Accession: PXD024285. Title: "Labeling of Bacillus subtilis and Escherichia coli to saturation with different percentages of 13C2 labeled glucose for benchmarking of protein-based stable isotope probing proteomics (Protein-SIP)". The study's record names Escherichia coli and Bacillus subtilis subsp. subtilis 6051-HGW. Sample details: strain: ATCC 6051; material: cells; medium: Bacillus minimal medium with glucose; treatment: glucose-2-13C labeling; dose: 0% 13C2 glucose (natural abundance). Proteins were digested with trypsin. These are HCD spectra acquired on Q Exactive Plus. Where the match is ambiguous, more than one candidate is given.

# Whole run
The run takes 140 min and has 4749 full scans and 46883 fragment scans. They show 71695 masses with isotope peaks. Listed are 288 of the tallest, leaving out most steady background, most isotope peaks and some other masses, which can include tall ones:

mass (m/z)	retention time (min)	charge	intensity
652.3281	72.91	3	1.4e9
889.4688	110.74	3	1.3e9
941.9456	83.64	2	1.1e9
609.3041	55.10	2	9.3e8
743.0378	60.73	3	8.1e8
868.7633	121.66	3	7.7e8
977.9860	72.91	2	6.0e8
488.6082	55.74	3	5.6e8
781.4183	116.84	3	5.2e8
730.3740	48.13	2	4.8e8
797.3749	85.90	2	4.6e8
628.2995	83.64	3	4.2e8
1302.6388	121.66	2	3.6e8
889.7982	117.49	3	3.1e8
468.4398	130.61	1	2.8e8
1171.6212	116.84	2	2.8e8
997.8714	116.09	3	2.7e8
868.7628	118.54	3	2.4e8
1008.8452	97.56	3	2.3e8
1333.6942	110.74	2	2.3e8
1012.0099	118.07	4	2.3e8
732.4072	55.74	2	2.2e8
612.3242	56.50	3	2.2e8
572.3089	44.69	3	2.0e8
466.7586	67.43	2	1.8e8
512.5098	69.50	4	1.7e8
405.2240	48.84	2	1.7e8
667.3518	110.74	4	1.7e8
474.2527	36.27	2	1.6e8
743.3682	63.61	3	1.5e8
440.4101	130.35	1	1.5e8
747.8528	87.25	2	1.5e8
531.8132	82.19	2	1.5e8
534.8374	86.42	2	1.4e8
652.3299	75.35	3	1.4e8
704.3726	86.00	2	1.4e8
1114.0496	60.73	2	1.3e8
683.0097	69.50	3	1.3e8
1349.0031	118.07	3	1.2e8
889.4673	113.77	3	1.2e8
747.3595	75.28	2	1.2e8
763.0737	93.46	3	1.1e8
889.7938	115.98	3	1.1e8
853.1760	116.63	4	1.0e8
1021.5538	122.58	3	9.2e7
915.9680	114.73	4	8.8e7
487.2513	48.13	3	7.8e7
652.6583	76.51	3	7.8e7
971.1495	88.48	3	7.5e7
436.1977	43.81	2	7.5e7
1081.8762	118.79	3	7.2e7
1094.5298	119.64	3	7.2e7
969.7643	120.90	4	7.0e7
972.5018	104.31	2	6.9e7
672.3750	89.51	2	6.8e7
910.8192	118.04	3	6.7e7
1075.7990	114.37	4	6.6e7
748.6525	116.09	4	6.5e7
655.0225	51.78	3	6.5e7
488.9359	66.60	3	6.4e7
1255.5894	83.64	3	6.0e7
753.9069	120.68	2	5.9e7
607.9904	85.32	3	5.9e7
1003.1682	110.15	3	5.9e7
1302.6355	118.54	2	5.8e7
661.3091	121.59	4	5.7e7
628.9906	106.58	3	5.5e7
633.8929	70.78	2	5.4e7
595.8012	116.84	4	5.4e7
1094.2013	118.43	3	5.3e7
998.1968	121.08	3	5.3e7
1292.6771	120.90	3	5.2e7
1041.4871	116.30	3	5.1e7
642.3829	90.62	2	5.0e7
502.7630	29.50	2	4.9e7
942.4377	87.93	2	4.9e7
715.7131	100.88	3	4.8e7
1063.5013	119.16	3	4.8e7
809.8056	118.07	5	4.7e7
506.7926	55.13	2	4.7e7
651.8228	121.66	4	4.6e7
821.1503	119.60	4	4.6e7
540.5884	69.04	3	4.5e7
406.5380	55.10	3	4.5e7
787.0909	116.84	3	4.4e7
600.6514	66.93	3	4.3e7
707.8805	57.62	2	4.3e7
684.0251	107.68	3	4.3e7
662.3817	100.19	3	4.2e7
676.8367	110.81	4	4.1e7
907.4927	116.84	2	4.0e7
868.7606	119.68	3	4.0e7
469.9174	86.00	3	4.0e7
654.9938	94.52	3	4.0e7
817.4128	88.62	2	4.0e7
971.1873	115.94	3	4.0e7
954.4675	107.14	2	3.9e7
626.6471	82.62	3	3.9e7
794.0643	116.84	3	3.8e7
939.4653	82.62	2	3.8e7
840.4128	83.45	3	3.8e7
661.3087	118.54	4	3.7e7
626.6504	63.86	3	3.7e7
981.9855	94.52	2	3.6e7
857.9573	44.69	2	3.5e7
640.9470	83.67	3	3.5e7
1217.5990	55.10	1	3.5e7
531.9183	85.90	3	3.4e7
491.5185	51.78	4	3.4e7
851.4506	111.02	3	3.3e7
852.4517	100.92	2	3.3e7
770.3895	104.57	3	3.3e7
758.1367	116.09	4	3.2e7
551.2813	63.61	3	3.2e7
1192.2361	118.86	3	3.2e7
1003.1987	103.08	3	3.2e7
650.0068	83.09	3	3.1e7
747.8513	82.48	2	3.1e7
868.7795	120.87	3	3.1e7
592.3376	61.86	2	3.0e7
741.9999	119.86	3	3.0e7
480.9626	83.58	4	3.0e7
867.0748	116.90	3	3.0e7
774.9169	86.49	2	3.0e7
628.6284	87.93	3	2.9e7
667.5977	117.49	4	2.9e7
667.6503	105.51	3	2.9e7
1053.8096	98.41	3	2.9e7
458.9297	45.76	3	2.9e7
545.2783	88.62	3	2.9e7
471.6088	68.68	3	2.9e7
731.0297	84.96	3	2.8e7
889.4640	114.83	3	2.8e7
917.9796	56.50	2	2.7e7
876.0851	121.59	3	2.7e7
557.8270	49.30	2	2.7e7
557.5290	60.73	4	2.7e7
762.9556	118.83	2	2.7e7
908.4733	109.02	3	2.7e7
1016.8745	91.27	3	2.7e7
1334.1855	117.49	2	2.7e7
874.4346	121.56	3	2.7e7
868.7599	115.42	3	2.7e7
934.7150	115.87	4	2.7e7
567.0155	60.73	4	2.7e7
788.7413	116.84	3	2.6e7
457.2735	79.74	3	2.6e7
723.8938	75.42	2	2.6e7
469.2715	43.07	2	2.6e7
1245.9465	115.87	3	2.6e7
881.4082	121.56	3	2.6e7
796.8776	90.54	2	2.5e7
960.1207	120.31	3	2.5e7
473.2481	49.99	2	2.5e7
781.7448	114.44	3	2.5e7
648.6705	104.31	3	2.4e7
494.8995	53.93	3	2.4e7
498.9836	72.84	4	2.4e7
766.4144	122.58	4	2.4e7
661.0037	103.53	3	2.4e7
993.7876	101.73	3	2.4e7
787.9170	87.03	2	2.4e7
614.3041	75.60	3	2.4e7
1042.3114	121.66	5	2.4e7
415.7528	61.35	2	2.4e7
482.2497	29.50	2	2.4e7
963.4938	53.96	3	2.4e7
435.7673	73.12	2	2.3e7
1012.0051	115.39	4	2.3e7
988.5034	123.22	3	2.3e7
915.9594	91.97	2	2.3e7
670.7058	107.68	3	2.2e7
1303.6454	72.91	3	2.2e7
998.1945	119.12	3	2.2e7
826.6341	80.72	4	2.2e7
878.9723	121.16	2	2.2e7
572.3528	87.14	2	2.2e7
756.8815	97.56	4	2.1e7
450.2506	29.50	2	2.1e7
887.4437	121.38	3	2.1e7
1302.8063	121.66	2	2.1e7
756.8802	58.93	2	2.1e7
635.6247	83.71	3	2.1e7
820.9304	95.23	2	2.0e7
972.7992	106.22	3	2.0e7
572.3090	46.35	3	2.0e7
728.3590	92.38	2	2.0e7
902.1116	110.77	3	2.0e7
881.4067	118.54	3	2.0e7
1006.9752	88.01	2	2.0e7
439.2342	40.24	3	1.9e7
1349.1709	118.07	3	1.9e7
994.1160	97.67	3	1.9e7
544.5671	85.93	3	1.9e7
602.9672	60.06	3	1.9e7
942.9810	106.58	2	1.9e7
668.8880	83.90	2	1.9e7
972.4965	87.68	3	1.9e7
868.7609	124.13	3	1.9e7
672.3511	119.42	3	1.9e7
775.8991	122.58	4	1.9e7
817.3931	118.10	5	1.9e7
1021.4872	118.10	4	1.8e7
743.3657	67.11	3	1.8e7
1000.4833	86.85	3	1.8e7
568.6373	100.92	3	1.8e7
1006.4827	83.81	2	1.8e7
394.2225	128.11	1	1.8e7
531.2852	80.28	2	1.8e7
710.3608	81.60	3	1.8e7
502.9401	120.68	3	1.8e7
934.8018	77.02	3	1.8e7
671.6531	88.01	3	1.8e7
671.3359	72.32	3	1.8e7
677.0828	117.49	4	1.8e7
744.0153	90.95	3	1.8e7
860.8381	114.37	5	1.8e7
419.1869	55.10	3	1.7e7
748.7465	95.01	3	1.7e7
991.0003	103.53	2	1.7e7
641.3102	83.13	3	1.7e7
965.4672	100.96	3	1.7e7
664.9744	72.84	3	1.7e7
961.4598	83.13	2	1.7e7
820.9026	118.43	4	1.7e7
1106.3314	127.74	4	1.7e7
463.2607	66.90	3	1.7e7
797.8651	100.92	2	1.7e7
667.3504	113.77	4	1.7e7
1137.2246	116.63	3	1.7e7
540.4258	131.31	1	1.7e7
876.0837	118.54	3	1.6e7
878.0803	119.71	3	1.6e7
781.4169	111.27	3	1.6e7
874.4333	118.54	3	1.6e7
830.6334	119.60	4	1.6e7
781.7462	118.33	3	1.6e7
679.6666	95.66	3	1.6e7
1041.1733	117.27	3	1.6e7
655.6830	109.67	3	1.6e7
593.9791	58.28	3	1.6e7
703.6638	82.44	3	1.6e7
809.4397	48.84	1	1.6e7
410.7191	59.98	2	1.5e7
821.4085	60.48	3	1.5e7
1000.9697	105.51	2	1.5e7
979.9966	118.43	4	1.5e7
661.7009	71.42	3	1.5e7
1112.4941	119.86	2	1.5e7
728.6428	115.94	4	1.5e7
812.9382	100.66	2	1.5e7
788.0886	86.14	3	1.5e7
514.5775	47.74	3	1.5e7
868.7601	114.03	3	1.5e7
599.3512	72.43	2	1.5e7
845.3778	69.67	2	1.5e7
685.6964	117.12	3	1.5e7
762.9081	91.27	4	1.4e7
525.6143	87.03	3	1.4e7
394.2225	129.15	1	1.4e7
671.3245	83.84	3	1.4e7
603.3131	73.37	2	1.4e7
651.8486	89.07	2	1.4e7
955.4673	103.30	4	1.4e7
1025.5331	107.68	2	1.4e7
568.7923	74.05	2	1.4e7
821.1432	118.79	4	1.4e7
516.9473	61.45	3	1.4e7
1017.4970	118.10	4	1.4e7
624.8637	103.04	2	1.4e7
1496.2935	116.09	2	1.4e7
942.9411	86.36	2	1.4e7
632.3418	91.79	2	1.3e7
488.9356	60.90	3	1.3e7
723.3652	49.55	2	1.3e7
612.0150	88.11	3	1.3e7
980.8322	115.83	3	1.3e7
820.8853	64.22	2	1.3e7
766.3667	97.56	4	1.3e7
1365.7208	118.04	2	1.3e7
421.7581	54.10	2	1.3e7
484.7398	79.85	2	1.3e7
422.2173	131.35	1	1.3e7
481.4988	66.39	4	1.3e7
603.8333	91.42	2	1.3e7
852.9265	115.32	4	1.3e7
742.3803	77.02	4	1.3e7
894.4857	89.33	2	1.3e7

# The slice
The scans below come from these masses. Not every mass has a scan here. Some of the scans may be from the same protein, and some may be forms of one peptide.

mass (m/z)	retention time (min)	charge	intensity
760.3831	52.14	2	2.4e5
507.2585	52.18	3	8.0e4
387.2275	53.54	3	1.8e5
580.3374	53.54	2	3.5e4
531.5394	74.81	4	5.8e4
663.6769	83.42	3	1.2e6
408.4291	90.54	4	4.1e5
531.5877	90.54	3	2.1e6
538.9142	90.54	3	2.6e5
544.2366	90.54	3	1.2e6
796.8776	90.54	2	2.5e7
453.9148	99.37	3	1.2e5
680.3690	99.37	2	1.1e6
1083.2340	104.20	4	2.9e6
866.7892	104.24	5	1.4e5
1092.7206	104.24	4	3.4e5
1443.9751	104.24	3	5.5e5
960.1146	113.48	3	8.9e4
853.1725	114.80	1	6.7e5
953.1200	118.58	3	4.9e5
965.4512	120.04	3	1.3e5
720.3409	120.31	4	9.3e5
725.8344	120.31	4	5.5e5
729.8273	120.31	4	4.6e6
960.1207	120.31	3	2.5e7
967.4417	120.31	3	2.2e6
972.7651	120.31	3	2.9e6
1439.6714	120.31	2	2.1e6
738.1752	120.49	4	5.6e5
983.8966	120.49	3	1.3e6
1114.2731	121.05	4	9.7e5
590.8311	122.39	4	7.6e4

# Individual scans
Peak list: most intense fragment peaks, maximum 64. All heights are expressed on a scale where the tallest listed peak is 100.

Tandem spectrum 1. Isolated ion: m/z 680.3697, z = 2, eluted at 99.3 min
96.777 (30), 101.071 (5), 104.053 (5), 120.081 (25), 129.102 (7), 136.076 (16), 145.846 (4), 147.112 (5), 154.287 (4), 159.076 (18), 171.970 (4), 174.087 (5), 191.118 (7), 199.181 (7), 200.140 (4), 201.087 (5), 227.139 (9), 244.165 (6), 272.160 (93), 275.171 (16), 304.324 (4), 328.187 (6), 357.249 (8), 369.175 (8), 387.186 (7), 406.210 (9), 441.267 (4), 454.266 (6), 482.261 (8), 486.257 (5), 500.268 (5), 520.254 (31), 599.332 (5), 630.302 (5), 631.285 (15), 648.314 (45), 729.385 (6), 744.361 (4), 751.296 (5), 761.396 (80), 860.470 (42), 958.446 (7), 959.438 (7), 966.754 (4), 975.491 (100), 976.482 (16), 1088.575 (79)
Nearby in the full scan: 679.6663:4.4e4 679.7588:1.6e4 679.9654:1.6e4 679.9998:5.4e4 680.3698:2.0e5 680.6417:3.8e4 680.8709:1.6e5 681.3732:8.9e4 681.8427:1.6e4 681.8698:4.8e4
Hits:
  TGIIDVLQNMGAK (99%)
Peaks accounted for: imm Q at 101.07, imm M at 104.05, y1-H2O at 129.10, y1 at 147.11, b2 at 159.08, y2-H2O at 200.14, a3 at 244.17, b3 at 272.16, y3 at 275.17, IDV internal at 328.19, y4 at 406.21, IIDV internal at 441.27, b5-H2O at 482.26, b5 at 500.27, y5 at 520.25, b6 at 599.33, y6-NH3 at 631.29, y6 at 648.31, y7-NH3 at 744.36, y7 at 761.40, y8 at 860.47, y9 at 975.49, y10 at 1088.58

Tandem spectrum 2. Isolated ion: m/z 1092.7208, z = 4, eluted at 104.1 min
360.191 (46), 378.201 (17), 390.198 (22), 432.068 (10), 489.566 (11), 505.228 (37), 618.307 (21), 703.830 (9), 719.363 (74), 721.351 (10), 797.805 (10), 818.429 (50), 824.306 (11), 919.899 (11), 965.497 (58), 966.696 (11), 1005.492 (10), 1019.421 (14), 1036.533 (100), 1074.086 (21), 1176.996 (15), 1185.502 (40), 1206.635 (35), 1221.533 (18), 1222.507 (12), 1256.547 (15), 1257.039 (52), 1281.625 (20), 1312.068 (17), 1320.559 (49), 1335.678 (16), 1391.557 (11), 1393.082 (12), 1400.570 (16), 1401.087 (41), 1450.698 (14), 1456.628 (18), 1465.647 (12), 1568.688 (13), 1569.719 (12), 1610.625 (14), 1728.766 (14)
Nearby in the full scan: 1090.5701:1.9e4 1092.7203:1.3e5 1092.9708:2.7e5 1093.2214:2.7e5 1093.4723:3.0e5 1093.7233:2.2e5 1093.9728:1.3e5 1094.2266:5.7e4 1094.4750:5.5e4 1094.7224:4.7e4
Hits:
  YTIVDKDTC[+57.0215]IAC[+57.0215]GAC[+57.0215]GAAAPDIYDYDDEGIAFVTLDENK with a calcium ion in place of two protons (+37.947 Da) (unlocalised) (40%)
  anything else (60%)
Peaks accounted for: b3-H2O at 360.19, b3 at 378.20, y3 at 390.20, y4 at 505.23, y5 at 618.31, y6 at 719.36, y7 at 818.43, b17-H2O(2+) at 919.90, y8 at 965.50, y9 at 1036.53, y20-NH3(2+) at 1177.00, y20(2+) at 1185.50, y11 at 1206.64, y22(2+) at 1256.55, y24-NH3(2+) at 1312.07, b24(2+) at 1320.56, y12 at 1335.68, y25-H2O(2+) at 1391.56, b25-H2O(2+) at 1393.08, y25(2+) at 1400.57, y13 at 1450.70, precursor(3+) at 1456.63, b14 at 1568.69, b15 at 1728.77

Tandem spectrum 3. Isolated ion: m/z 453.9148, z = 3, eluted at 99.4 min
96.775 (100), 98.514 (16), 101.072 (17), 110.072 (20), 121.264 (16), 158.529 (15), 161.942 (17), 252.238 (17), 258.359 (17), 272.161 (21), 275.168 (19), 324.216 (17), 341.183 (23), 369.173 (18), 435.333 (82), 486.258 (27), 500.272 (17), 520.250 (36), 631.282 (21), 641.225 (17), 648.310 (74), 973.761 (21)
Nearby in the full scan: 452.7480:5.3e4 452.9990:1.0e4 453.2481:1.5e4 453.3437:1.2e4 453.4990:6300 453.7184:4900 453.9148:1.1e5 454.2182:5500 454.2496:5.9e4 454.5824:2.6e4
Same neutral mass as scan 1, at another charge and at about the same time. The peaks in common include that scan's b3, b5, y3, y5 and y6.
Hits:
  TGIIDVLQNMGAK (90%)
Peaks accounted for: imm Q at 101.07, b3 at 272.16, y3 at 275.17, b5 at 500.27, y5 at 520.25, y6-NH3 at 631.28, y6 at 648.31

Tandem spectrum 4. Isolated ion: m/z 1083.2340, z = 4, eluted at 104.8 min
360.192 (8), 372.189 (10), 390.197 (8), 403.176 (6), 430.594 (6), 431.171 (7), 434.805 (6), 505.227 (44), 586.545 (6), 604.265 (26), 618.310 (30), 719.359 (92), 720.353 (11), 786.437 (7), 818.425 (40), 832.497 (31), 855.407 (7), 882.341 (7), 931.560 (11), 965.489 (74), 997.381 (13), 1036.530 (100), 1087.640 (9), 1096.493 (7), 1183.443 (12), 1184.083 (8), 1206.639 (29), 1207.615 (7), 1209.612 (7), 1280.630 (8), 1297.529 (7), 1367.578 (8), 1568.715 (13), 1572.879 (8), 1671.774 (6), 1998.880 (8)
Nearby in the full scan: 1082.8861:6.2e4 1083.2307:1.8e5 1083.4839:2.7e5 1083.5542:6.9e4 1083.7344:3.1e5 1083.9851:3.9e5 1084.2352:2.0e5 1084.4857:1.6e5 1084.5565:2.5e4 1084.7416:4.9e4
Hits:
  YTIVDKDTC[+57.0215]IAC[+57.0215]GAC[+57.0215]GAAAPDIYDYDDEGIAFVTLDENK (90%)
Peaks accounted for: b3-H2O at 360.19, y3-H2O at 372.19, y3 at 390.20, y4 at 505.23, PDIYD internal at 604.27, y5 at 618.31, y6 at 719.36, y7 at 818.43, y8 at 965.49, y9 at 1036.53, b9 at 1096.49, y11 at 1206.64, b11 at 1280.63, b14 at 1568.72, b19 at 1998.88

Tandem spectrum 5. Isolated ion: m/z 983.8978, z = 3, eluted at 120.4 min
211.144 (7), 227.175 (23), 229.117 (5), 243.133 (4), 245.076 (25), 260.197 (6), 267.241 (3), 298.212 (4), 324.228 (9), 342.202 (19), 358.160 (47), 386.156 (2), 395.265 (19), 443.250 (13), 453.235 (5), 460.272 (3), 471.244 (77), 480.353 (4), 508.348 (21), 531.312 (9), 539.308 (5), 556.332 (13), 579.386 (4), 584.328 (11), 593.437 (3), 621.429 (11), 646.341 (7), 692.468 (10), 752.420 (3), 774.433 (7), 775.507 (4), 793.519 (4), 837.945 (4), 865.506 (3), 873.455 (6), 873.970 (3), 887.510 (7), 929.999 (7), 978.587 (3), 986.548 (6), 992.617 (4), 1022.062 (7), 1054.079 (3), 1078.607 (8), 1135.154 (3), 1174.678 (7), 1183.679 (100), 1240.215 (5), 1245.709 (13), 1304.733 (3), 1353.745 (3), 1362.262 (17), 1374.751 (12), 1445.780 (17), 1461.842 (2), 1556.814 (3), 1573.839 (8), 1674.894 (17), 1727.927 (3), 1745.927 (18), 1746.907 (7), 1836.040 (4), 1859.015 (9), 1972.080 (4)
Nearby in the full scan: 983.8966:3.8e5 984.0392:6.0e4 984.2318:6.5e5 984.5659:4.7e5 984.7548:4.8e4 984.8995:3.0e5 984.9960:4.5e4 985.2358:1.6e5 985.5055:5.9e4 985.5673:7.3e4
Hits:
  LIDEIPIIALLATQAEGTTVIKDAAELK (99%)
Peaks accounted for: IP internal at 211.14, b2 at 227.18, ID internal at 229.12, EI internal at 243.13, DE internal at 245.08, y2 at 260.20, IIA internal at 298.21, IPI internal at 324.23, b3 at 342.20, IDE internal at 358.16, PIIA internal at 395.27, y4-NH3 at 443.25, b4-H2O at 453.24, y4 at 460.27, b4 at 471.24, PIIAL internal at 508.35, y5 at 531.31, a5 at 556.33, b5 at 584.33, PIIALL internal at 621.43, y6 at 646.34, y7 at 774.43, y16(2+) at 837.95, y17(2+) at 873.46, y8 at 887.51, y18(2+) at 930.00, b9 at 978.59, y19(2+) at 986.55, y20(2+) at 1022.06, y21(2+) at 1078.61, y22(2+) at 1135.15, y23-H2O(2+) at 1174.68, y23(2+) at 1183.68, y24(2+) at 1240.22, y12 at 1245.71, y25(2+) at 1304.73, y26-NH3(2+) at 1353.75, y26(2+) at 1362.26, y13 at 1374.75, y14 at 1445.78, y15-NH3 at 1556.81, y15 at 1573.84, y16 at 1674.89, y17-H2O at 1727.93, y17 at 1745.93, y18 at 1859.02, y19 at 1972.08

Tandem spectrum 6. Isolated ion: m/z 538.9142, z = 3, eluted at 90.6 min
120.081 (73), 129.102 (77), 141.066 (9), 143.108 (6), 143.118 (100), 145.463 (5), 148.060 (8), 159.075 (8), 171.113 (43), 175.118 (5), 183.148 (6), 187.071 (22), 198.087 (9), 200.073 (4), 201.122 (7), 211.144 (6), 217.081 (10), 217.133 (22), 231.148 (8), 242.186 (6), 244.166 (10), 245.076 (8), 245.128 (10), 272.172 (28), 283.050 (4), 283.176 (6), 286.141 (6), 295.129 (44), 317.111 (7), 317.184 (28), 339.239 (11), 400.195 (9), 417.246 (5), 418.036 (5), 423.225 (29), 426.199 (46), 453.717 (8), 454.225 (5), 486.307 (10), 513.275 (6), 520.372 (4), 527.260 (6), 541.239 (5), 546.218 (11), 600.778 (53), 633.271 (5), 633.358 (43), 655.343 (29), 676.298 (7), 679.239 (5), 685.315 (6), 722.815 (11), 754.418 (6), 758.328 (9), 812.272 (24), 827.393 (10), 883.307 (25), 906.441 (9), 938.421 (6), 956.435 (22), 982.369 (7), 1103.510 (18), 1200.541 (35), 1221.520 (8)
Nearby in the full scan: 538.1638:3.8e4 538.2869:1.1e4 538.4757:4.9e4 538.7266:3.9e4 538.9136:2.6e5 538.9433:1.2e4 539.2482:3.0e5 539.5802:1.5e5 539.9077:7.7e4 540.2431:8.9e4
Hits:
  VADEPFEGDPLKFE + a sodium ion in place of a proton (+21.982 Da) (site open) (90%)
Peaks accounted for: imm F at 120.08, a2 at 143.12, y1 at 148.06, AD-CO internal at 159.08, b2 at 171.11, PL-CO internal at 183.15, AD internal at 187.07, PL internal at 211.14, DE-CO internal at 217.08, PF-CO internal at 217.13, LK internal at 242.19, DE internal at 245.08, PF internal at 245.13, b3 at 286.14, y2 at 295.13, y5(2+) at 317.18, PLK internal at 339.24, y3 at 423.23, PLKF internal at 486.31, y10(2+) at 600.78, y5 at 633.36, y12(2+) at 722.82, y13(2+) at 758.33, y7 at 827.39, y8-H2O at 938.42, y8 at 956.44, b9 at 982.37, y9 at 1103.51, y10 at 1200.54

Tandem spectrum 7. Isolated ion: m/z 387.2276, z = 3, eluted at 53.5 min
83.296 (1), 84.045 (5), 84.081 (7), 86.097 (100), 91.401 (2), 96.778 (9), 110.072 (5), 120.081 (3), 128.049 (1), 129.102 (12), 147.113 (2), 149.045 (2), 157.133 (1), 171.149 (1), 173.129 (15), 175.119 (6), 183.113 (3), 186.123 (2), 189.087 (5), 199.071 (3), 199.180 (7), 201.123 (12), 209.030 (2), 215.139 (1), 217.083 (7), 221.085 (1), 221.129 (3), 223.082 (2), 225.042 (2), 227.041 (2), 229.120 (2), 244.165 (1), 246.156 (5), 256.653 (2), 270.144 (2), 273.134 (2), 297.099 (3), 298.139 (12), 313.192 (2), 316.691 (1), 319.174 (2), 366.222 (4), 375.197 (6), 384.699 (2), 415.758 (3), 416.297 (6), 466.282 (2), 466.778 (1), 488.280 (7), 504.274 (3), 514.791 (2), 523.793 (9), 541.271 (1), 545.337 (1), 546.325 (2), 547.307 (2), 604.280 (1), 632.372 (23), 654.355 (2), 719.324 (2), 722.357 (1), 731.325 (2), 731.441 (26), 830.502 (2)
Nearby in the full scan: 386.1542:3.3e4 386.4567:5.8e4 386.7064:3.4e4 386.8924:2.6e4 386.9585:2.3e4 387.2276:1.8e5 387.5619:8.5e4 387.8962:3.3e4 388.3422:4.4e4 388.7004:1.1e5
Hits:
  IDTVVSELRK (99%)
Peaks accounted for: imm E-H2O at 84.05, imm K-NH3 at 84.08, imm L/I at 86.10, y1-H2O at 129.10, y1 at 147.11, DT-CO internal at 189.09, DT-H2O internal at 199.07, a2 at 201.12, DT internal at 217.08, b2 at 229.12, y5(2+) at 316.69, y6(2+) at 366.22, y7(2+) at 415.76, y3 at 416.30, y8(2+) at 466.28, y9-H2O(2+) at 514.79, y9(2+) at 523.79, y4 at 545.34, y5 at 632.37, y6 at 731.44, y7 at 830.50

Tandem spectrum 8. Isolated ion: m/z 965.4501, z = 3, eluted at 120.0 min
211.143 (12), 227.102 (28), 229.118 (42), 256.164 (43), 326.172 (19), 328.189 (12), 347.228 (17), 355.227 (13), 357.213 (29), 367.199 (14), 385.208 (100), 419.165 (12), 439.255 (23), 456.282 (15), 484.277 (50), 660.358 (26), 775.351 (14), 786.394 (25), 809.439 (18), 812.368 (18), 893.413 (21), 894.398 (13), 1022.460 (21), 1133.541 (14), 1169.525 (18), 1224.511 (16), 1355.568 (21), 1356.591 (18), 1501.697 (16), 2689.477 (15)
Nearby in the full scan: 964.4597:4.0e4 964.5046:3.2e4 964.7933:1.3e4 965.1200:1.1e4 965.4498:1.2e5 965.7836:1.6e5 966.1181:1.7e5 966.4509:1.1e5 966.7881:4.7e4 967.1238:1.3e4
Hits:
  GVVEVPEVLEEDMIDAFEGC[+57.0215]P[+15.9949]TDSIK (65%)
  GVVEVPEVLEEDM[+15.9949]IDAFEGC[+57.0215]PTDSIK (25%)
Localization is not certain.
Fragments explained for the first candidate: PE internal at 227.10, VE internal at 229.12, b3 at 256.16, EVP internal at 326.17, VVE internal at 328.19, y3 at 347.23, a4 at 357.21, b4-H2O at 367.20, b4 at 385.21, PEVL internal at 439.26, a5 at 456.28, b5 at 484.28, b8 at 809.44, y8 at 893.41, y9 at 1022.46, y10 at 1169.53, y12 at 1355.57

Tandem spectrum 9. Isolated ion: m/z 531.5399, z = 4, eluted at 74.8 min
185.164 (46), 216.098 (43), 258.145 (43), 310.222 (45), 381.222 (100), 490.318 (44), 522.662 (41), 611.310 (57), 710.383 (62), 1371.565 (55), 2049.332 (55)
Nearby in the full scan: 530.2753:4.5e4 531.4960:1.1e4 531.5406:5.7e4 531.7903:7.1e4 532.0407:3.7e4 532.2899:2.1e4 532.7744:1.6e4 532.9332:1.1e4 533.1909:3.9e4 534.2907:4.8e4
Hits:
  SAVLLAGLQAEGTTTVTEPHK (60%)
  anything else (40%)
Peaks accounted for: b3 at 258.15, y3 at 381.22, y5 at 611.31, y6 at 710.38

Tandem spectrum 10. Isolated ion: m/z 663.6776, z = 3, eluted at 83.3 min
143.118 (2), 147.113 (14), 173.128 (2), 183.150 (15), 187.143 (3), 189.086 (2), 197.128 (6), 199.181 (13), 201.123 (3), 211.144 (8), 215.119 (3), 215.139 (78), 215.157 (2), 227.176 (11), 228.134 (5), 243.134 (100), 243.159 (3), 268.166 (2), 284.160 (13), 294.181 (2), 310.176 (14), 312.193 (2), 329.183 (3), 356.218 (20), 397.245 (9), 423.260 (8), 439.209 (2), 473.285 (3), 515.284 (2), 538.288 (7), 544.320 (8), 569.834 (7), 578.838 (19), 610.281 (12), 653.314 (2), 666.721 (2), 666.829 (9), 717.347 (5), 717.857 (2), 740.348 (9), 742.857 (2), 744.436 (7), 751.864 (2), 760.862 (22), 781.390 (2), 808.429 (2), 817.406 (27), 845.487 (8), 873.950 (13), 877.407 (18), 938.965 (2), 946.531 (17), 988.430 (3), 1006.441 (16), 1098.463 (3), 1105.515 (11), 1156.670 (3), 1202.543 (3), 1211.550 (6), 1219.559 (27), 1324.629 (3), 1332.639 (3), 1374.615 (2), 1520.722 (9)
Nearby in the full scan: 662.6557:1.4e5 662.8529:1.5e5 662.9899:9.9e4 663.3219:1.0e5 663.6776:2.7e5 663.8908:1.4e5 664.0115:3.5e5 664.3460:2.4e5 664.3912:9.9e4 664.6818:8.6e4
Hits:
  IEILSTINVEHSDDLYK (99%)
Peaks accounted for: y1 at 147.11, LS-CO internal at 173.13, ST internal at 189.09, IL-CO internal at 199.18, LS internal at 201.12, a2 at 215.14, IL internal at 227.18, IN internal at 228.13, b2 at 243.13, y2 at 310.18, TIN internal at 329.18, b3 at 356.22, y3 at 423.26, y7(2+) at 439.21, y4 at 538.29, y10(2+) at 610.28, y5 at 653.31, y11(2+) at 666.83, y12(2+) at 717.35, b13-NH3(2+) at 717.86, y6 at 740.35, y13-H2O(2+) at 751.86, y13(2+) at 760.86, y14(2+) at 817.41, y15(2+) at 873.95, y7 at 877.41, y8-H2O at 988.43, y8 at 1006.44, y9 at 1105.52, y10-NH3 at 1202.54, y10 at 1219.56, y11 at 1332.64, y13 at 1520.72
Likely interfering peptide: GIPLTTSIAALNR/2 at m/z 663.89, with b3 at 268.17, y4 at 473.29, y5 at 544.32, y7 at 744.44, y8 at 845.49, y9 at 946.53, y11 at 1156.67

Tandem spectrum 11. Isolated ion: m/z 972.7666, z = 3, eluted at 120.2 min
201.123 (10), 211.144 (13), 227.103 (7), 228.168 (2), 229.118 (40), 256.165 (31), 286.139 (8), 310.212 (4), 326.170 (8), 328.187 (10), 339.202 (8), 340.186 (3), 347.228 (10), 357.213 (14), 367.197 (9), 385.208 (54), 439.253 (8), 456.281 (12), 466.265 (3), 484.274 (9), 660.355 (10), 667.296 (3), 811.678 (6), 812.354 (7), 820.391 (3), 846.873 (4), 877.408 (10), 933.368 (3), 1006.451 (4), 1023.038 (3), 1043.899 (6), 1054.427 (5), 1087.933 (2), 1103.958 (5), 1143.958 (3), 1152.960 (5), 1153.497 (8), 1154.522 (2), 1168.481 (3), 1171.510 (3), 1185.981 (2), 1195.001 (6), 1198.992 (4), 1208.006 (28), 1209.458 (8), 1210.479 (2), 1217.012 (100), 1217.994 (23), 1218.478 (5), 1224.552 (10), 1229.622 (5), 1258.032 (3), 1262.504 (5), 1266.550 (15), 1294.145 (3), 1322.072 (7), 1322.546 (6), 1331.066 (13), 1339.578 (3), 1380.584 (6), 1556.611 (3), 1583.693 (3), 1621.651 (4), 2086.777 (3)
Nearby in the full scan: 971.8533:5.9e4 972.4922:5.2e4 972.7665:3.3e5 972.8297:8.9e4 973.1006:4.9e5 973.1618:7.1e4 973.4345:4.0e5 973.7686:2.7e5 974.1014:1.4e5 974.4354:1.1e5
Hits:
  GVVEVPEVLEEDMIDAFEGC[+57.0215]PTDSIK with a calcium ion in place of two protons (+37.947 Da) (unlocalised) (90%)
Peaks accounted for: SI internal at 201.12, PE internal at 227.10, a3 at 228.17, VE internal at 229.12, b3 at 256.17, EVP internal at 326.17, VVE internal at 328.19, y3 at 347.23, a4 at 357.21, b4-H2O at 367.20, b4 at 385.21, PEVL internal at 439.25, a5 at 456.28, b5-H2O at 466.27, b5 at 484.27, y6 at 660.36, y7 at 820.39, y8 at 877.41, y16(2+) at 933.37, y9 at 1006.45, y18(2+) at 1054.43, y19(2+) at 1103.96, y20(2+) at 1168.48, y21-H2O(2+) at 1208.01, y21(2+) at 1217.01, y11 at 1224.55, y22-NH3(2+) at 1258.03, y22(2+) at 1266.55, y23-H2O(2+) at 1322.07, y12-NH3 at 1322.55, y23(2+) at 1331.07, y12 at 1339.58, y24(2+) at 1380.58, y14 at 1583.69

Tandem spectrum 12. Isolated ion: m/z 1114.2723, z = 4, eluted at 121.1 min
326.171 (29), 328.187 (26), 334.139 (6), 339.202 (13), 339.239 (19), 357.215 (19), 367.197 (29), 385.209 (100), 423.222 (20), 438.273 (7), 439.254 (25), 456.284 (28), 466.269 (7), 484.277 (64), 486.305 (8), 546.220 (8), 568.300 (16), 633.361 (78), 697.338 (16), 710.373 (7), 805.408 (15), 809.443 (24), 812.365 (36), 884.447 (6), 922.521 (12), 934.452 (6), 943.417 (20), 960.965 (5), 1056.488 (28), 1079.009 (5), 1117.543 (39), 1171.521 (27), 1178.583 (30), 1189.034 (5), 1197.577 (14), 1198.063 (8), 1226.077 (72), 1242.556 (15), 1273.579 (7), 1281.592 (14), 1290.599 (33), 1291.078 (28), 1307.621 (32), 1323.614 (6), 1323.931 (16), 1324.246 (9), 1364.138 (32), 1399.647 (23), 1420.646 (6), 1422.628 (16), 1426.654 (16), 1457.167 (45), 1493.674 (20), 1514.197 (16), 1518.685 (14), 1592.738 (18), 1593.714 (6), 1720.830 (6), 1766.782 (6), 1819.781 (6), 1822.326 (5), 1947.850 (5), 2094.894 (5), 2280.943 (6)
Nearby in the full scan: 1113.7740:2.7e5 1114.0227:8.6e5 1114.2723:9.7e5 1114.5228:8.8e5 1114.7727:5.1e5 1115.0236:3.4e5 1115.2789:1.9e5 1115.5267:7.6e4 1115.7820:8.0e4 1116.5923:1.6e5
Hits:
  GVVEVPEVLEEDMIDAFEGC[+57.0215]PTDSIKVADEPFEGDPLKFE picked at isotope +2 (99%)
Peaks accounted for: EVP internal at 326.17, VVE internal at 328.19, DAF internal at 334.14, PLK internal at 339.24, a4 at 357.22, b4-H2O at 367.20, b4 at 385.21, y3 at 423.22, PEVL internal at 439.25, a5 at 456.28, b5-H2O at 466.27, b5 at 484.28, PLKF internal at 486.31, PFEGD internal at 546.22, PEVLE internal at 568.30, y5 at 633.36, PEVLEE internal at 697.34, b7 at 710.37, y7 at 805.41, b8 at 809.44, b9 at 922.52, y8 at 934.45, y17(2+) at 960.97, y20(2+) at 1117.54, y10 at 1178.58, y21-NH3(2+) at 1189.03, y21(2+) at 1197.58, y22(2+) at 1226.08, y23-H2O(2+) at 1281.59, y23(2+) at 1290.60, y11 at 1307.62, y35(3+) at 1323.61, y24(2+) at 1364.14, y25(2+) at 1399.65, y12 at 1422.63, b13 at 1426.65, y26(2+) at 1457.17, y13 at 1493.67, y14 at 1592.74, y15 at 1720.83, y32(2+) at 1822.33

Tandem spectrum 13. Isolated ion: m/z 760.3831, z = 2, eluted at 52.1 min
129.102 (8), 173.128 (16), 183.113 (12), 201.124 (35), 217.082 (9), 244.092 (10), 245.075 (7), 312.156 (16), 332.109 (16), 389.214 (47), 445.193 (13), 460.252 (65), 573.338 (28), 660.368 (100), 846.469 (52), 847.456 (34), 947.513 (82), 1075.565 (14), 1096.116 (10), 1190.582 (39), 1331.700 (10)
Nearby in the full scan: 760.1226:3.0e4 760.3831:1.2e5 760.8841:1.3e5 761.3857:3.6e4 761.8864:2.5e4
Hits:
  LSEDQTSVSIAGGQK (99%)
Peaks accounted for: y1-H2O at 129.10, a2 at 173.13, b2-H2O at 183.11, b2 at 201.12, SE internal at 217.08, DQ internal at 244.09, ED internal at 245.08, b3-H2O at 312.16, SED internal at 332.11, y4 at 389.21, b4 at 445.19, y5 at 460.25, y6 at 573.34, y7 at 660.37, y9 at 846.47, y10 at 947.51, y11 at 1075.57

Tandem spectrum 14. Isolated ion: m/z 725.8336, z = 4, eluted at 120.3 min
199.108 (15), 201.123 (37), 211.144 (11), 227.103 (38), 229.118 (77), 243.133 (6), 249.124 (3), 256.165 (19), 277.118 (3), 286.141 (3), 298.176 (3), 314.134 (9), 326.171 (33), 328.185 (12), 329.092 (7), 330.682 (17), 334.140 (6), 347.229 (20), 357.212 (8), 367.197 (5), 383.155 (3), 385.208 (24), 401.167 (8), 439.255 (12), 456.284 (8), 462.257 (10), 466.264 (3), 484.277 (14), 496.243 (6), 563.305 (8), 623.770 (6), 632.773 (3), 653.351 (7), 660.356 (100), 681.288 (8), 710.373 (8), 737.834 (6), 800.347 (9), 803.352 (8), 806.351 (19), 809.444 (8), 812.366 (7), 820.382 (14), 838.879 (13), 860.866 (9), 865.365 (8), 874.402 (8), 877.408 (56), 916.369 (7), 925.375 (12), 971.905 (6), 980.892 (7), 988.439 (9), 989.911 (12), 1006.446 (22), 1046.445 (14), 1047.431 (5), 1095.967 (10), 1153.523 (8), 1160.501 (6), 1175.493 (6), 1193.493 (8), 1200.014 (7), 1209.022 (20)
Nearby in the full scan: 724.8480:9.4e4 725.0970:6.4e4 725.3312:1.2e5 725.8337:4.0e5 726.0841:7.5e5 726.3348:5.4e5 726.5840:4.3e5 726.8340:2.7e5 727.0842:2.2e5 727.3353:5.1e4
Compared with scan 11, the neutral mass is about 15.97 Da lighter. Recurring here: scan 11's b3, b4, b5, y3, y6, y7, y8 and y9. Shifted by that mass, divided by the ion's charge: scan 11's y16(2+) to 925.38, y18(2+) to 1046.45, y19(2+) to 1095.97, y20(2+) to 1160.50, y21(2+) to 1209.02.
Hits:
  GVVEVPEVLEEDMIDAFEGC[+57.0215]PTDSIK with a sodium ion in place of a proton (+21.982 Da); the site is not settled (90%)
Peaks accounted for: PT internal at 199.11, SI internal at 201.12, PE internal at 227.10, VE internal at 229.12, LE internal at 243.13, FE-CO internal at 249.12, b3 at 256.17, FE internal at 277.12, PTD internal at 314.13, EVP internal at 326.17, VVE internal at 328.19, y6(2+) at 330.68, FEG internal at 334.14, y3 at 347.23, a4 at 357.21, b4-H2O at 367.20, b4 at 385.21, PTDS internal at 401.17, PEVL internal at 439.26, a5 at 456.28, y4 at 462.26, b5-H2O at 466.26, b5 at 484.28, y5 at 563.31, y6 at 660.36, y12(2+) at 681.29, b7 at 710.37, y13(2+) at 737.83, y14(2+) at 803.35, b8 at 809.44, y7 at 820.38, y15(2+) at 860.87, y8 at 877.41, y16-H2O(2+) at 916.37, y16(2+) at 925.38, y17-H2O(2+) at 980.89, y9-H2O at 988.44, y17(2+) at 989.91, y9 at 1006.45, y18(2+) at 1046.45, y19(2+) at 1095.97, y10 at 1153.52, y20(2+) at 1160.50, y21-H2O(2+) at 1200.01, y21(2+) at 1209.02

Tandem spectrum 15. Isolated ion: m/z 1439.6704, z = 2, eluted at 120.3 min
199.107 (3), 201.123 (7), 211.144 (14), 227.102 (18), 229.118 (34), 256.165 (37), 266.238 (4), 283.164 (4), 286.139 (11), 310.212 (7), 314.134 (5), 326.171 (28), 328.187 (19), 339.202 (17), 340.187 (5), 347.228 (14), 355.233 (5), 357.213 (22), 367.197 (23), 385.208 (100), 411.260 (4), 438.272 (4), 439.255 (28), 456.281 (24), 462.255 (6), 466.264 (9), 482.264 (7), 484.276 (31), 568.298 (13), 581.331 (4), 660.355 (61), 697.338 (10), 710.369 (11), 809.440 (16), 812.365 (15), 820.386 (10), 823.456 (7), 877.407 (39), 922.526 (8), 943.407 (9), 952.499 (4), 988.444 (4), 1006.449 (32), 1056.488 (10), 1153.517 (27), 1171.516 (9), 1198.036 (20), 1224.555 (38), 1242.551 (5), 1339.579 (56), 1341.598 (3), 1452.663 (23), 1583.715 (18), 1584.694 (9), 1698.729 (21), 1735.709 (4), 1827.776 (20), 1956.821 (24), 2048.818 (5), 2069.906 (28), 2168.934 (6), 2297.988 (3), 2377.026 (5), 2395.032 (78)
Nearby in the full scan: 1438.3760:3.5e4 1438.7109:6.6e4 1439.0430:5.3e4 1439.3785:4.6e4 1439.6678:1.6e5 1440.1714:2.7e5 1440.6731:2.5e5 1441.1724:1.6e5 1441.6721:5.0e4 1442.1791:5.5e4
Compared with scan 14, this peptide measures about 21.98 Da lighter. Shared peaks include scan 14's b8, y3, y4, y6, y7, y8, y9 and y10. Shifted by that mass, divided by the ion's charge: that scan's y21(2+) to 1198.04.
Hits:
  GVVEVPEVLEEDMIDAFEGC[+57.0215]PTDSIK (99%)
Peaks accounted for: PT internal at 199.11, SI internal at 201.12, PE internal at 227.10, VE internal at 229.12, b3 at 256.17, PTD internal at 314.13, EVP internal at 326.17, VVE internal at 328.19, y3 at 347.23, a4 at 357.21, b4-H2O at 367.20, b4 at 385.21, PEVL internal at 439.26, a5 at 456.28, y4 at 462.26, b5-H2O at 466.26, b5 at 484.28, PEVLE internal at 568.30, b6 at 581.33, y6 at 660.36, PEVLEE internal at 697.34, b7 at 710.37, b8 at 809.44, y7 at 820.39, y8 at 877.41, b9 at 922.53, y9-H2O at 988.44, y9 at 1006.45, y10 at 1153.52, y21(2+) at 1198.04, y11 at 1224.56, y12 at 1339.58, y13 at 1452.66, y14 at 1583.72, y15 at 1698.73, y16 at 1827.78, y17 at 1956.82, y18 at 2069.91

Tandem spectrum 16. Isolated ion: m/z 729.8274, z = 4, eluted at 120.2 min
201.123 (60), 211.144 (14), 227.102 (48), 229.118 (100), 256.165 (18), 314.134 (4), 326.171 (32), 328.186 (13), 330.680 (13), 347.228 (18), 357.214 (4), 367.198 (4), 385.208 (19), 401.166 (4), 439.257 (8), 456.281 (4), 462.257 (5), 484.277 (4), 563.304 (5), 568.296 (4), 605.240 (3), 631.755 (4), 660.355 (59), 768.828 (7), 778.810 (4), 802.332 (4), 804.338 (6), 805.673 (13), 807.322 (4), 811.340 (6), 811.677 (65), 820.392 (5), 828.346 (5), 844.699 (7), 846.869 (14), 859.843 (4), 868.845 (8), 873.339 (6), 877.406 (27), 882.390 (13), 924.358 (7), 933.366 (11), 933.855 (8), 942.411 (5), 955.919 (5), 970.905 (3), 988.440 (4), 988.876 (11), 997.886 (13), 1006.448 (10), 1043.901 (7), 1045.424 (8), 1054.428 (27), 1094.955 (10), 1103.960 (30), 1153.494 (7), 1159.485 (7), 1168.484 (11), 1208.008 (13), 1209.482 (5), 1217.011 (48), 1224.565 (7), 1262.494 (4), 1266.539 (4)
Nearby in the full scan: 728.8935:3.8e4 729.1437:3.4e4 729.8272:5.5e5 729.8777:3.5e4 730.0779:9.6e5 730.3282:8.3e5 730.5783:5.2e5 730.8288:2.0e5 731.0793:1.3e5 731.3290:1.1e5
Same neutral mass as scan 11, in a different charge state and at about the same time. A modification may sit on another residue here, which would move the fragments between the two sites. Shared peaks include scan 11's y9, y11, y16(2+), y18(2+), y19(2+), y20(2+), y21(2+) and y22(2+).
Hits:
  GVVEVPEVLEEDMIDAFEGC[+57.0215]PTDSIK, carrying a calcium ion in place of two protons (+37.947 Da) at an undetermined site (90%)
Peaks accounted for: SI internal at 201.12, PE internal at 227.10, VE internal at 229.12, b3 at 256.17, PTD internal at 314.13, EVP internal at 326.17, VVE internal at 328.19, y6(2+) at 330.68, y3 at 347.23, a4 at 357.21, b4-H2O at 367.20, b4 at 385.21, PTDS internal at 401.17, PEVL internal at 439.26, a5 at 456.28, y4 at 462.26, b5 at 484.28, y5 at 563.30, PEVLE internal at 568.30, y6 at 660.36, y14-H2O(2+) at 802.33, y7 at 820.39, y15-H2O(2+) at 859.84, y15(2+) at 868.85, y8 at 877.41, y16-H2O(2+) at 924.36, y16(2+) at 933.37, y9-H2O at 988.44, y17-H2O(2+) at 988.88, y17(2+) at 997.89, y9 at 1006.45, y18-H2O(2+) at 1045.42, y18(2+) at 1054.43, y19-H2O(2+) at 1094.96, y19(2+) at 1103.96, y20-H2O(2+) at 1159.49, y20(2+) at 1168.48, y21-H2O(2+) at 1208.01, y21(2+) at 1217.01, y11 at 1224.57, y22(2+) at 1266.54

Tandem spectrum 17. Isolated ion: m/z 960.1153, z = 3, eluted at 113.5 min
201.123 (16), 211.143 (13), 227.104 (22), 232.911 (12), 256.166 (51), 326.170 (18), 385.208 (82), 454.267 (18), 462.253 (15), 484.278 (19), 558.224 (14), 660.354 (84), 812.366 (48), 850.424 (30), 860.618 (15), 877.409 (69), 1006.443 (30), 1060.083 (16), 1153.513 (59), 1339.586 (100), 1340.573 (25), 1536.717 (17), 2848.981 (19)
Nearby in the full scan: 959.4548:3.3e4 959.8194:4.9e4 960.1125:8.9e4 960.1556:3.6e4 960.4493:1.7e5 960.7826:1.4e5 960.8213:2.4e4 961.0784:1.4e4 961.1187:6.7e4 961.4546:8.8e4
The same neutral mass as scan 15, in a different charge state, but 7 min earlier. The peaks in common include that scan's b4, b5, y4, y6, y8, y9, y10 and y12.
Hits:
  GVVEVPEVLEEDMIDAFEGC[+57.0215]PTDSIK (90%)
Peaks accounted for: SI internal at 201.12, PE internal at 227.10, b3 at 256.17, EVP internal at 326.17, b4 at 385.21, y4 at 462.25, b5 at 484.28, y6 at 660.35, y8 at 877.41, y9 at 1006.44, y10 at 1153.51, y12 at 1339.59

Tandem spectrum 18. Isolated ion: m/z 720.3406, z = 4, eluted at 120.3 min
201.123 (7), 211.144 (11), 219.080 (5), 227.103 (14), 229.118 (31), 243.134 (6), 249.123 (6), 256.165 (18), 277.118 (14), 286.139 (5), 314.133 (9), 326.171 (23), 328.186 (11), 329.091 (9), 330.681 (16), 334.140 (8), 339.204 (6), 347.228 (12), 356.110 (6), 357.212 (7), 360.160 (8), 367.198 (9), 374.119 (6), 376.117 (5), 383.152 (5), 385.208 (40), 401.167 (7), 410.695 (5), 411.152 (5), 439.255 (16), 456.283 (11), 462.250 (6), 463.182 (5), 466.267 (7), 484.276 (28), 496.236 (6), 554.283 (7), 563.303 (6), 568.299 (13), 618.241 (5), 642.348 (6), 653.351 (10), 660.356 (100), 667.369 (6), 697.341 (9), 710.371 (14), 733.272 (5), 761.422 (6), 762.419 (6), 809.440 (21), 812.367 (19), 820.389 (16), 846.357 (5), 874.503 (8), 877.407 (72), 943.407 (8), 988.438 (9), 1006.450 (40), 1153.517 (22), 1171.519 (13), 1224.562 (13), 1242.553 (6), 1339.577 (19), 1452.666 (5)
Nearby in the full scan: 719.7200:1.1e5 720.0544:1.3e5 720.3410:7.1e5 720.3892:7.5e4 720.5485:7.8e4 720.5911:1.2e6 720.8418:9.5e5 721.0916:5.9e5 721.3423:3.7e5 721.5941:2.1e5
Same neutral mass as scan 15, at another charge and at about the same time. Shared peaks include scan 15's y6, y7, y8, y9, y10, y11, y12 and y13.
Hits:
  GVVEVPEVLEEDMIDAFEGC[+57.0215]PTDSIK (99%)
Peaks accounted for: SI internal at 201.12, PE internal at 227.10, VE internal at 229.12, LE internal at 243.13, FE-CO internal at 249.12, b3 at 256.17, FE internal at 277.12, PTD internal at 314.13, EVP internal at 326.17, VVE internal at 328.19, y6(2+) at 330.68, DAF internal at 334.14, y3 at 347.23, EED-H2O internal at 356.11, a4 at 357.21, DMI internal at 360.16, b4-H2O at 367.20, EED internal at 374.12, EDM internal at 376.12, b4 at 385.21, PTDS internal at 401.17, y7(2+) at 410.70, PEVL internal at 439.26, a5 at 456.28, DAFE internal at 463.18, b5-H2O at 466.27, b5 at 484.28, y5 at 563.30, PEVLE internal at 568.30, y6-H2O at 642.35, y6 at 660.36, PEVLEE internal at 697.34, b7 at 710.37, b8 at 809.44, y7 at 820.39, y8 at 877.41, y9-H2O at 988.44, y9 at 1006.45, y10 at 1153.52, y11 at 1224.56, y12 at 1339.58, y13 at 1452.67

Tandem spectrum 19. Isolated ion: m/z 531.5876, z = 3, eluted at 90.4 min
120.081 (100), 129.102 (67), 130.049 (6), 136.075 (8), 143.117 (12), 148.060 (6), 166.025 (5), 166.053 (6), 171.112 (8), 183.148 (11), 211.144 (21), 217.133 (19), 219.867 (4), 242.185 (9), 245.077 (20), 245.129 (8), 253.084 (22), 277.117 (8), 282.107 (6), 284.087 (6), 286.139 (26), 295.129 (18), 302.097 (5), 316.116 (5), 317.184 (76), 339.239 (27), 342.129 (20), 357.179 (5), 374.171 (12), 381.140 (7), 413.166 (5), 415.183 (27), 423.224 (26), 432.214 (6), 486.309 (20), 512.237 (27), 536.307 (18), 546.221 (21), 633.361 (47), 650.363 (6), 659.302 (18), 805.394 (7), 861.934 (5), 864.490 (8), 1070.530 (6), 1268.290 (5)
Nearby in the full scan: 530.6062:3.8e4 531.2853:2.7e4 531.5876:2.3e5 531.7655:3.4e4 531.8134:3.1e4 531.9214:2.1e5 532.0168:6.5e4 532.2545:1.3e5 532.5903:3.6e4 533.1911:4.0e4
Against scan 6, the neutral mass is about 21.98 Da lighter. Recurring here: scan 6's b2, b3, y1, y2, y3, y5 and y5(2+).
Hits:
  VADEPFEGDPLKFE (99%)
Peaks accounted for: imm F at 120.08, y1-H2O at 130.05, a2 at 143.12, y1 at 148.06, b2 at 171.11, PL-CO internal at 183.15, PL internal at 211.14, PF-CO internal at 217.13, LK internal at 242.19, DE internal at 245.08, PF internal at 245.13, y2-H2O at 277.12, EGD-H2O internal at 284.09, b3 at 286.14, y2 at 295.13, EGD internal at 302.10, ADE internal at 316.12, y5(2+) at 317.18, PLK internal at 339.24, DEP internal at 342.13, EPF internal at 374.17, ADEP internal at 413.17, b4 at 415.18, y3 at 423.22, PLKF internal at 486.31, b5 at 512.24, y4 at 536.31, PFEGD internal at 546.22, y5 at 633.36, b6 at 659.30

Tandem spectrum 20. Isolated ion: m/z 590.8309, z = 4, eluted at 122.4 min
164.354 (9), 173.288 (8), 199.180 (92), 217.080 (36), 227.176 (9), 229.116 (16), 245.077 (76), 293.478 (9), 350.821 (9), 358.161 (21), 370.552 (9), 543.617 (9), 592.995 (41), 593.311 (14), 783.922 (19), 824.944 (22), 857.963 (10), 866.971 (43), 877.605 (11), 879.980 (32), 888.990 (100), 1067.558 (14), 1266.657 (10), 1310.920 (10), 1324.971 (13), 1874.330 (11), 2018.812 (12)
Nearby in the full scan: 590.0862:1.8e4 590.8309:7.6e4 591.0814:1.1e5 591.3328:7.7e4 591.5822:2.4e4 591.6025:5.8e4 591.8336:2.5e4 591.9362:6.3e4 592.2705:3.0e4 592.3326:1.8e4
Hits: unknown

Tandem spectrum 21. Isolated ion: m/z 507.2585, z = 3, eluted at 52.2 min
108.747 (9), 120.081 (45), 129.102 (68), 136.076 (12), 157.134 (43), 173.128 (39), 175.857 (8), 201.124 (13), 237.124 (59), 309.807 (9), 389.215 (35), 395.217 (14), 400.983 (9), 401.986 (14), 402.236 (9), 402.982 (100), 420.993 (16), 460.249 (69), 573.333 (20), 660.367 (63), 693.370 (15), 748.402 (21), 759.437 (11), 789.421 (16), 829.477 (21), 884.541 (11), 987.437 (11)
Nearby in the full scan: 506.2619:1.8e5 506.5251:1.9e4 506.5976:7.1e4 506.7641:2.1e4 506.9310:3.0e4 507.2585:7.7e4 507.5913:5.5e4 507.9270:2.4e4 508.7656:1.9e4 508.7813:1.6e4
Same neutral mass as scan 13, at another charge and at about the same time. Recurring here: scan 13's b2, y4, y5, y6 and y7.
Hits:
  LSEDQTSVSIAGGQK (90%)
Peaks accounted for: y1-H2O at 129.10, a2 at 173.13, b2 at 201.12, y4 at 389.22, y5 at 460.25, y6 at 573.33, y7 at 660.37, y8 at 759.44

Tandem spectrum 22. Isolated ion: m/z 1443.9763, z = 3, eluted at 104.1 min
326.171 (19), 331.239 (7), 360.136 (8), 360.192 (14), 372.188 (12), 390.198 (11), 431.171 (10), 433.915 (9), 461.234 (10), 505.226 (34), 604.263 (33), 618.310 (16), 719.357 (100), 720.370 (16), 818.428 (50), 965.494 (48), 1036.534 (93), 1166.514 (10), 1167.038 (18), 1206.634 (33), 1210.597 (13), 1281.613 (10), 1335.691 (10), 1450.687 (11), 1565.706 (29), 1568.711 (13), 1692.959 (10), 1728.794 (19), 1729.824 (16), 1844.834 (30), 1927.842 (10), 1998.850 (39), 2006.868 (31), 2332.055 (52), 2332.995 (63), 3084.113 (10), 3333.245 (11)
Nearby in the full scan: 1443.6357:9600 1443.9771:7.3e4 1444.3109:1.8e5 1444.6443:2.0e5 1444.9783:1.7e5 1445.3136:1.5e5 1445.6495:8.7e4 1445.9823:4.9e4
The same neutral mass as scan 4, in a different charge state. Recurring here: scan 4's y3, y4, y5, y6, y7, y8, y9 and y11.
Hits:
  YTIVDKDTC[+57.0215]IAC[+57.0215]GAC[+57.0215]GAAAPDIYDYDDEGIAFVTLDENK (90%)
Peaks accounted for: PDI internal at 326.17, AC[+57.0215]GA internal at 360.14, b3-H2O at 360.19, y3-H2O at 372.19, y3 at 390.20, y4 at 505.23, PDIYD internal at 604.26, y5 at 618.31, y6 at 719.36, y7 at 818.43, y8 at 965.49, y9 at 1036.53, y20(2+) at 1166.51, y11 at 1206.63, y12 at 1335.69, y13 at 1450.69, b14 at 1568.71, y15 at 1728.79, b18 at 1927.84, b19 at 1998.85, y17 at 2006.87, y20 at 2332.06

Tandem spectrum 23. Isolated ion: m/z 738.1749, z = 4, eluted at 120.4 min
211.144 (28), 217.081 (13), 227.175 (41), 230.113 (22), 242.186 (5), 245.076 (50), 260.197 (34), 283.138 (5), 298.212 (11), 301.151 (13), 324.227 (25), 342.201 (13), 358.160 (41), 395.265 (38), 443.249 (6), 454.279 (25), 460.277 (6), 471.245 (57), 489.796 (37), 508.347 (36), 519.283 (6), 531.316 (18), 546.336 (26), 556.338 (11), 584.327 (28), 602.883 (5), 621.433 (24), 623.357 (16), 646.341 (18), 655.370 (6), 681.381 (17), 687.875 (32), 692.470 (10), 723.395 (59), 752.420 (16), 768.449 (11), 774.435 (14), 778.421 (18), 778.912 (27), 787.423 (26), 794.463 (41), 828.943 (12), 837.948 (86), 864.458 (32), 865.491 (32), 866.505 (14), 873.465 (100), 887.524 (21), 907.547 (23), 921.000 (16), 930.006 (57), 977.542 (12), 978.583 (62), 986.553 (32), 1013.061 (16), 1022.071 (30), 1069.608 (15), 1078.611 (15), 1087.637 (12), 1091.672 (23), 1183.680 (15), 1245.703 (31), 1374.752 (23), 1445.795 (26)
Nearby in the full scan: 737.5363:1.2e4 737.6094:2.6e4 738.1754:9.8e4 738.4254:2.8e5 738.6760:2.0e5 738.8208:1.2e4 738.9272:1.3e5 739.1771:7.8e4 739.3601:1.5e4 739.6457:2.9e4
The same neutral mass as scan 5, in a different charge state and at about the same time. Recurring here: that scan's y14, y16(2+), y17(2+), y18(2+), y19(2+), y20(2+), y21(2+) and y23(2+).
Hits:
  LIDEIPIIALLATQAEGTTVIKDAAELK (99%)
Peaks accounted for: IP internal at 211.14, DE-CO internal at 217.08, b2 at 227.18, TQ internal at 230.11, y2-H2O at 242.19, DE internal at 245.08, y2 at 260.20, ATQ-H2O internal at 283.14, IIA internal at 298.21, ATQ internal at 301.15, IPI internal at 324.23, b3 at 342.20, IDE internal at 358.16, PIIA internal at 395.27, y4-NH3 at 443.25, y4 at 460.28, b4 at 471.25, PIIAL internal at 508.35, y5 at 531.32, b5 at 584.33, PIIALL internal at 621.43, y12(2+) at 623.36, y6 at 646.34, b6 at 681.38, y13(2+) at 687.88, y14(2+) at 723.40, y7 at 774.44, y15-H2O(2+) at 778.42, y15-NH3(2+) at 778.91, y15(2+) at 787.42, b7 at 794.46, y16-H2O(2+) at 828.94, y16(2+) at 837.95, y17-H2O(2+) at 864.46, y17(2+) at 873.47, y8 at 887.52, b8 at 907.55, y18-H2O(2+) at 921.00, y18(2+) at 930.01, y19-H2O(2+) at 977.54, b9 at 978.58, y19(2+) at 986.55, y20-H2O(2+) at 1013.06, y20(2+) at 1022.07, y21(2+) at 1078.61, y10 at 1087.64, b10 at 1091.67, y23(2+) at 1183.68, y12 at 1245.70, y13 at 1374.75, y14 at 1445.80

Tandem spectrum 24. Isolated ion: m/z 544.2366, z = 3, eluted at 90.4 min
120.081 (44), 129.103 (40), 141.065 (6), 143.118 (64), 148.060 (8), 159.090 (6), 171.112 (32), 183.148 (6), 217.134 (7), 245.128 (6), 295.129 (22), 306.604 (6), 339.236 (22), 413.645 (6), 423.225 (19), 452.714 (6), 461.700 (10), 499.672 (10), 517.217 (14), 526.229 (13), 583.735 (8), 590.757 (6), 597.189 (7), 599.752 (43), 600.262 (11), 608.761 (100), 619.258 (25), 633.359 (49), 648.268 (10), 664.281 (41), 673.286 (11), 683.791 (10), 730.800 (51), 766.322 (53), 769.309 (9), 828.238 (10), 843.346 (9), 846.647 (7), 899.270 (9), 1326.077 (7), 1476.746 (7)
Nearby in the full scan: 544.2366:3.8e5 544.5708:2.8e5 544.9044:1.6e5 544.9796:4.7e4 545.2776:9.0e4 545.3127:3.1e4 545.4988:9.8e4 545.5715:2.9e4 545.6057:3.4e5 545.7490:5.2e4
Against scan 19, this peptide measures about 37.95 Da heavier. Shared peaks include that scan's b2, y1, y2, y3 and y5.
Hits:
  VADEPFEGDPLKFE + a calcium ion in place of two protons (+37.947 Da) (site open) (90%)
Peaks accounted for: imm F at 120.08, a2 at 143.12, y1 at 148.06, b2 at 171.11, PF-CO internal at 217.13, PF internal at 245.13, y2 at 295.13, PLK internal at 339.24, y3 at 423.23, y10-H2O(2+) at 599.75, y10(2+) at 608.76, y5 at 633.36, y11-H2O(2+) at 664.28, y11(2+) at 673.29, y12(2+) at 730.80, y13(2+) at 766.32, y6-NH3 at 769.31, y7 at 843.35

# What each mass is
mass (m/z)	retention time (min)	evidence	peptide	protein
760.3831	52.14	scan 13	LSEDQTSVSIAGGQK	aroA
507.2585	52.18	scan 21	LSEDQTSVSIAGGQK	aroA
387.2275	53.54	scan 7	IDTVVSELRK	aroA
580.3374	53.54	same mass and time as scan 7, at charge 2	IDTVVSELRK	aroA
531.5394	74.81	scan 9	SAVLLAGLQAEGTTTVTEPHK (uncertain)	aroA, if the peptide is right
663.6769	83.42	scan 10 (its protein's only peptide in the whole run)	IEILSTINVEHSDDLYK	ypmA (rests on one peptide)
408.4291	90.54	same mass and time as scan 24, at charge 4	VADEPFEGDPLKFE + a calcium ion in place of two protons (+37.947 Da) (site open)	fer
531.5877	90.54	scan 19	VADEPFEGDPLKFE	fer
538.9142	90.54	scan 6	VADEPFEGDPLKFE plus a sodium ion in place of a proton (+21.982 Da), site not determined	fer
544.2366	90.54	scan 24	VADEPFEGDPLKFE with a calcium ion in place of two protons (+37.947 Da) (unlocalised)	fer
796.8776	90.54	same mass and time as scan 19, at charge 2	VADEPFEGDPLKFE	fer
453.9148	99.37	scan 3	TGIIDVLQNMGAK	aroA
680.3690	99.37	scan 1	TGIIDVLQNMGAK	aroA
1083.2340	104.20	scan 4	YTIVDKDTC[+57.0215]IAC[+57.0215]GAC[+57.0215]GAAAPDIYDYDDEGIAFVTLDENK	fer
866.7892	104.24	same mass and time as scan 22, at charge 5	YTIVDKDTC[+57.0215]IAC[+57.0215]GAC[+57.0215]GAAAPDIYDYDDEGIAFVTLDENK	fer
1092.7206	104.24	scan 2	YTIVDKDTC[+57.0215]IAC[+57.0215]GAC[+57.0215]GAAAPDIYDYDDEGIAFVTLDENK, carrying a calcium ion in place of two protons (+37.947 Da) at an undetermined site (only a guess)	fer, if the peptide is right
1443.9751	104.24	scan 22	YTIVDKDTC[+57.0215]IAC[+57.0215]GAC[+57.0215]GAAAPDIYDYDDEGIAFVTLDENK	fer
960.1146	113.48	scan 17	GVVEVPEVLEEDMIDAFEGC[+57.0215]PTDSIK	fer
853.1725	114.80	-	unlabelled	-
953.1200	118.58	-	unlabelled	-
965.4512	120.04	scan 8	GVVEVPEVLEEDMIDAFEGC[+57.0215]P[+15.9949]TDSIK (site uncertain)	fer
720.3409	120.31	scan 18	GVVEVPEVLEEDMIDAFEGC[+57.0215]PTDSIK	fer
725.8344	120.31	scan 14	GVVEVPEVLEEDMIDAFEGC[+57.0215]PTDSIK plus a sodium ion in place of a proton (+21.982 Da), site not determined	fer
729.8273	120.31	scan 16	GVVEVPEVLEEDMIDAFEGC[+57.0215]PTDSIK, carrying a calcium ion in place of two protons (+37.947 Da) at an undetermined site	fer
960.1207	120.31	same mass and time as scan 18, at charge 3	GVVEVPEVLEEDMIDAFEGC[+57.0215]PTDSIK	fer
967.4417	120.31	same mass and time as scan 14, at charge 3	GVVEVPEVLEEDMIDAFEGC[+57.0215]PTDSIK, carrying a sodium ion in place of a proton (+21.982 Da) at an undetermined site	fer
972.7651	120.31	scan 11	GVVEVPEVLEEDMIDAFEGC[+57.0215]PTDSIK with a calcium ion in place of two protons (+37.947 Da); the site is not settled	fer
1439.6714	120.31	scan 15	GVVEVPEVLEEDMIDAFEGC[+57.0215]PTDSIK	fer
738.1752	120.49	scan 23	LIDEIPIIALLATQAEGTTVIKDAAELK	aroA
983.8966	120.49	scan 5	LIDEIPIIALLATQAEGTTVIKDAAELK	aroA
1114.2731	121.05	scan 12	GVVEVPEVLEEDMIDAFEGC[+57.0215]PTDSIKVADEPFEGDPLKFE picked at isotope +2	fer
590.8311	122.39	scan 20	unlabelled	-

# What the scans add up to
- Scans 1, 3, 5, 7, 13, 21 and 23: 4 peptides of 3-phosphoshikimate 1-carboxyvinyltransferase (aroA, P20691). These scans cover residues 205-219, 261-273, 310-337 and 344-353 of its 428 residues. Scan 9 may belong here too.
- Scans 4, 6, 8, 11, 12, 14, 15, 16, 17, 18, 19, 22 and 24: 4 peptides of Ferredoxin (fer, P50727). These scans cover residues 4-82 of its 82 residues. Scan 2 may belong here too.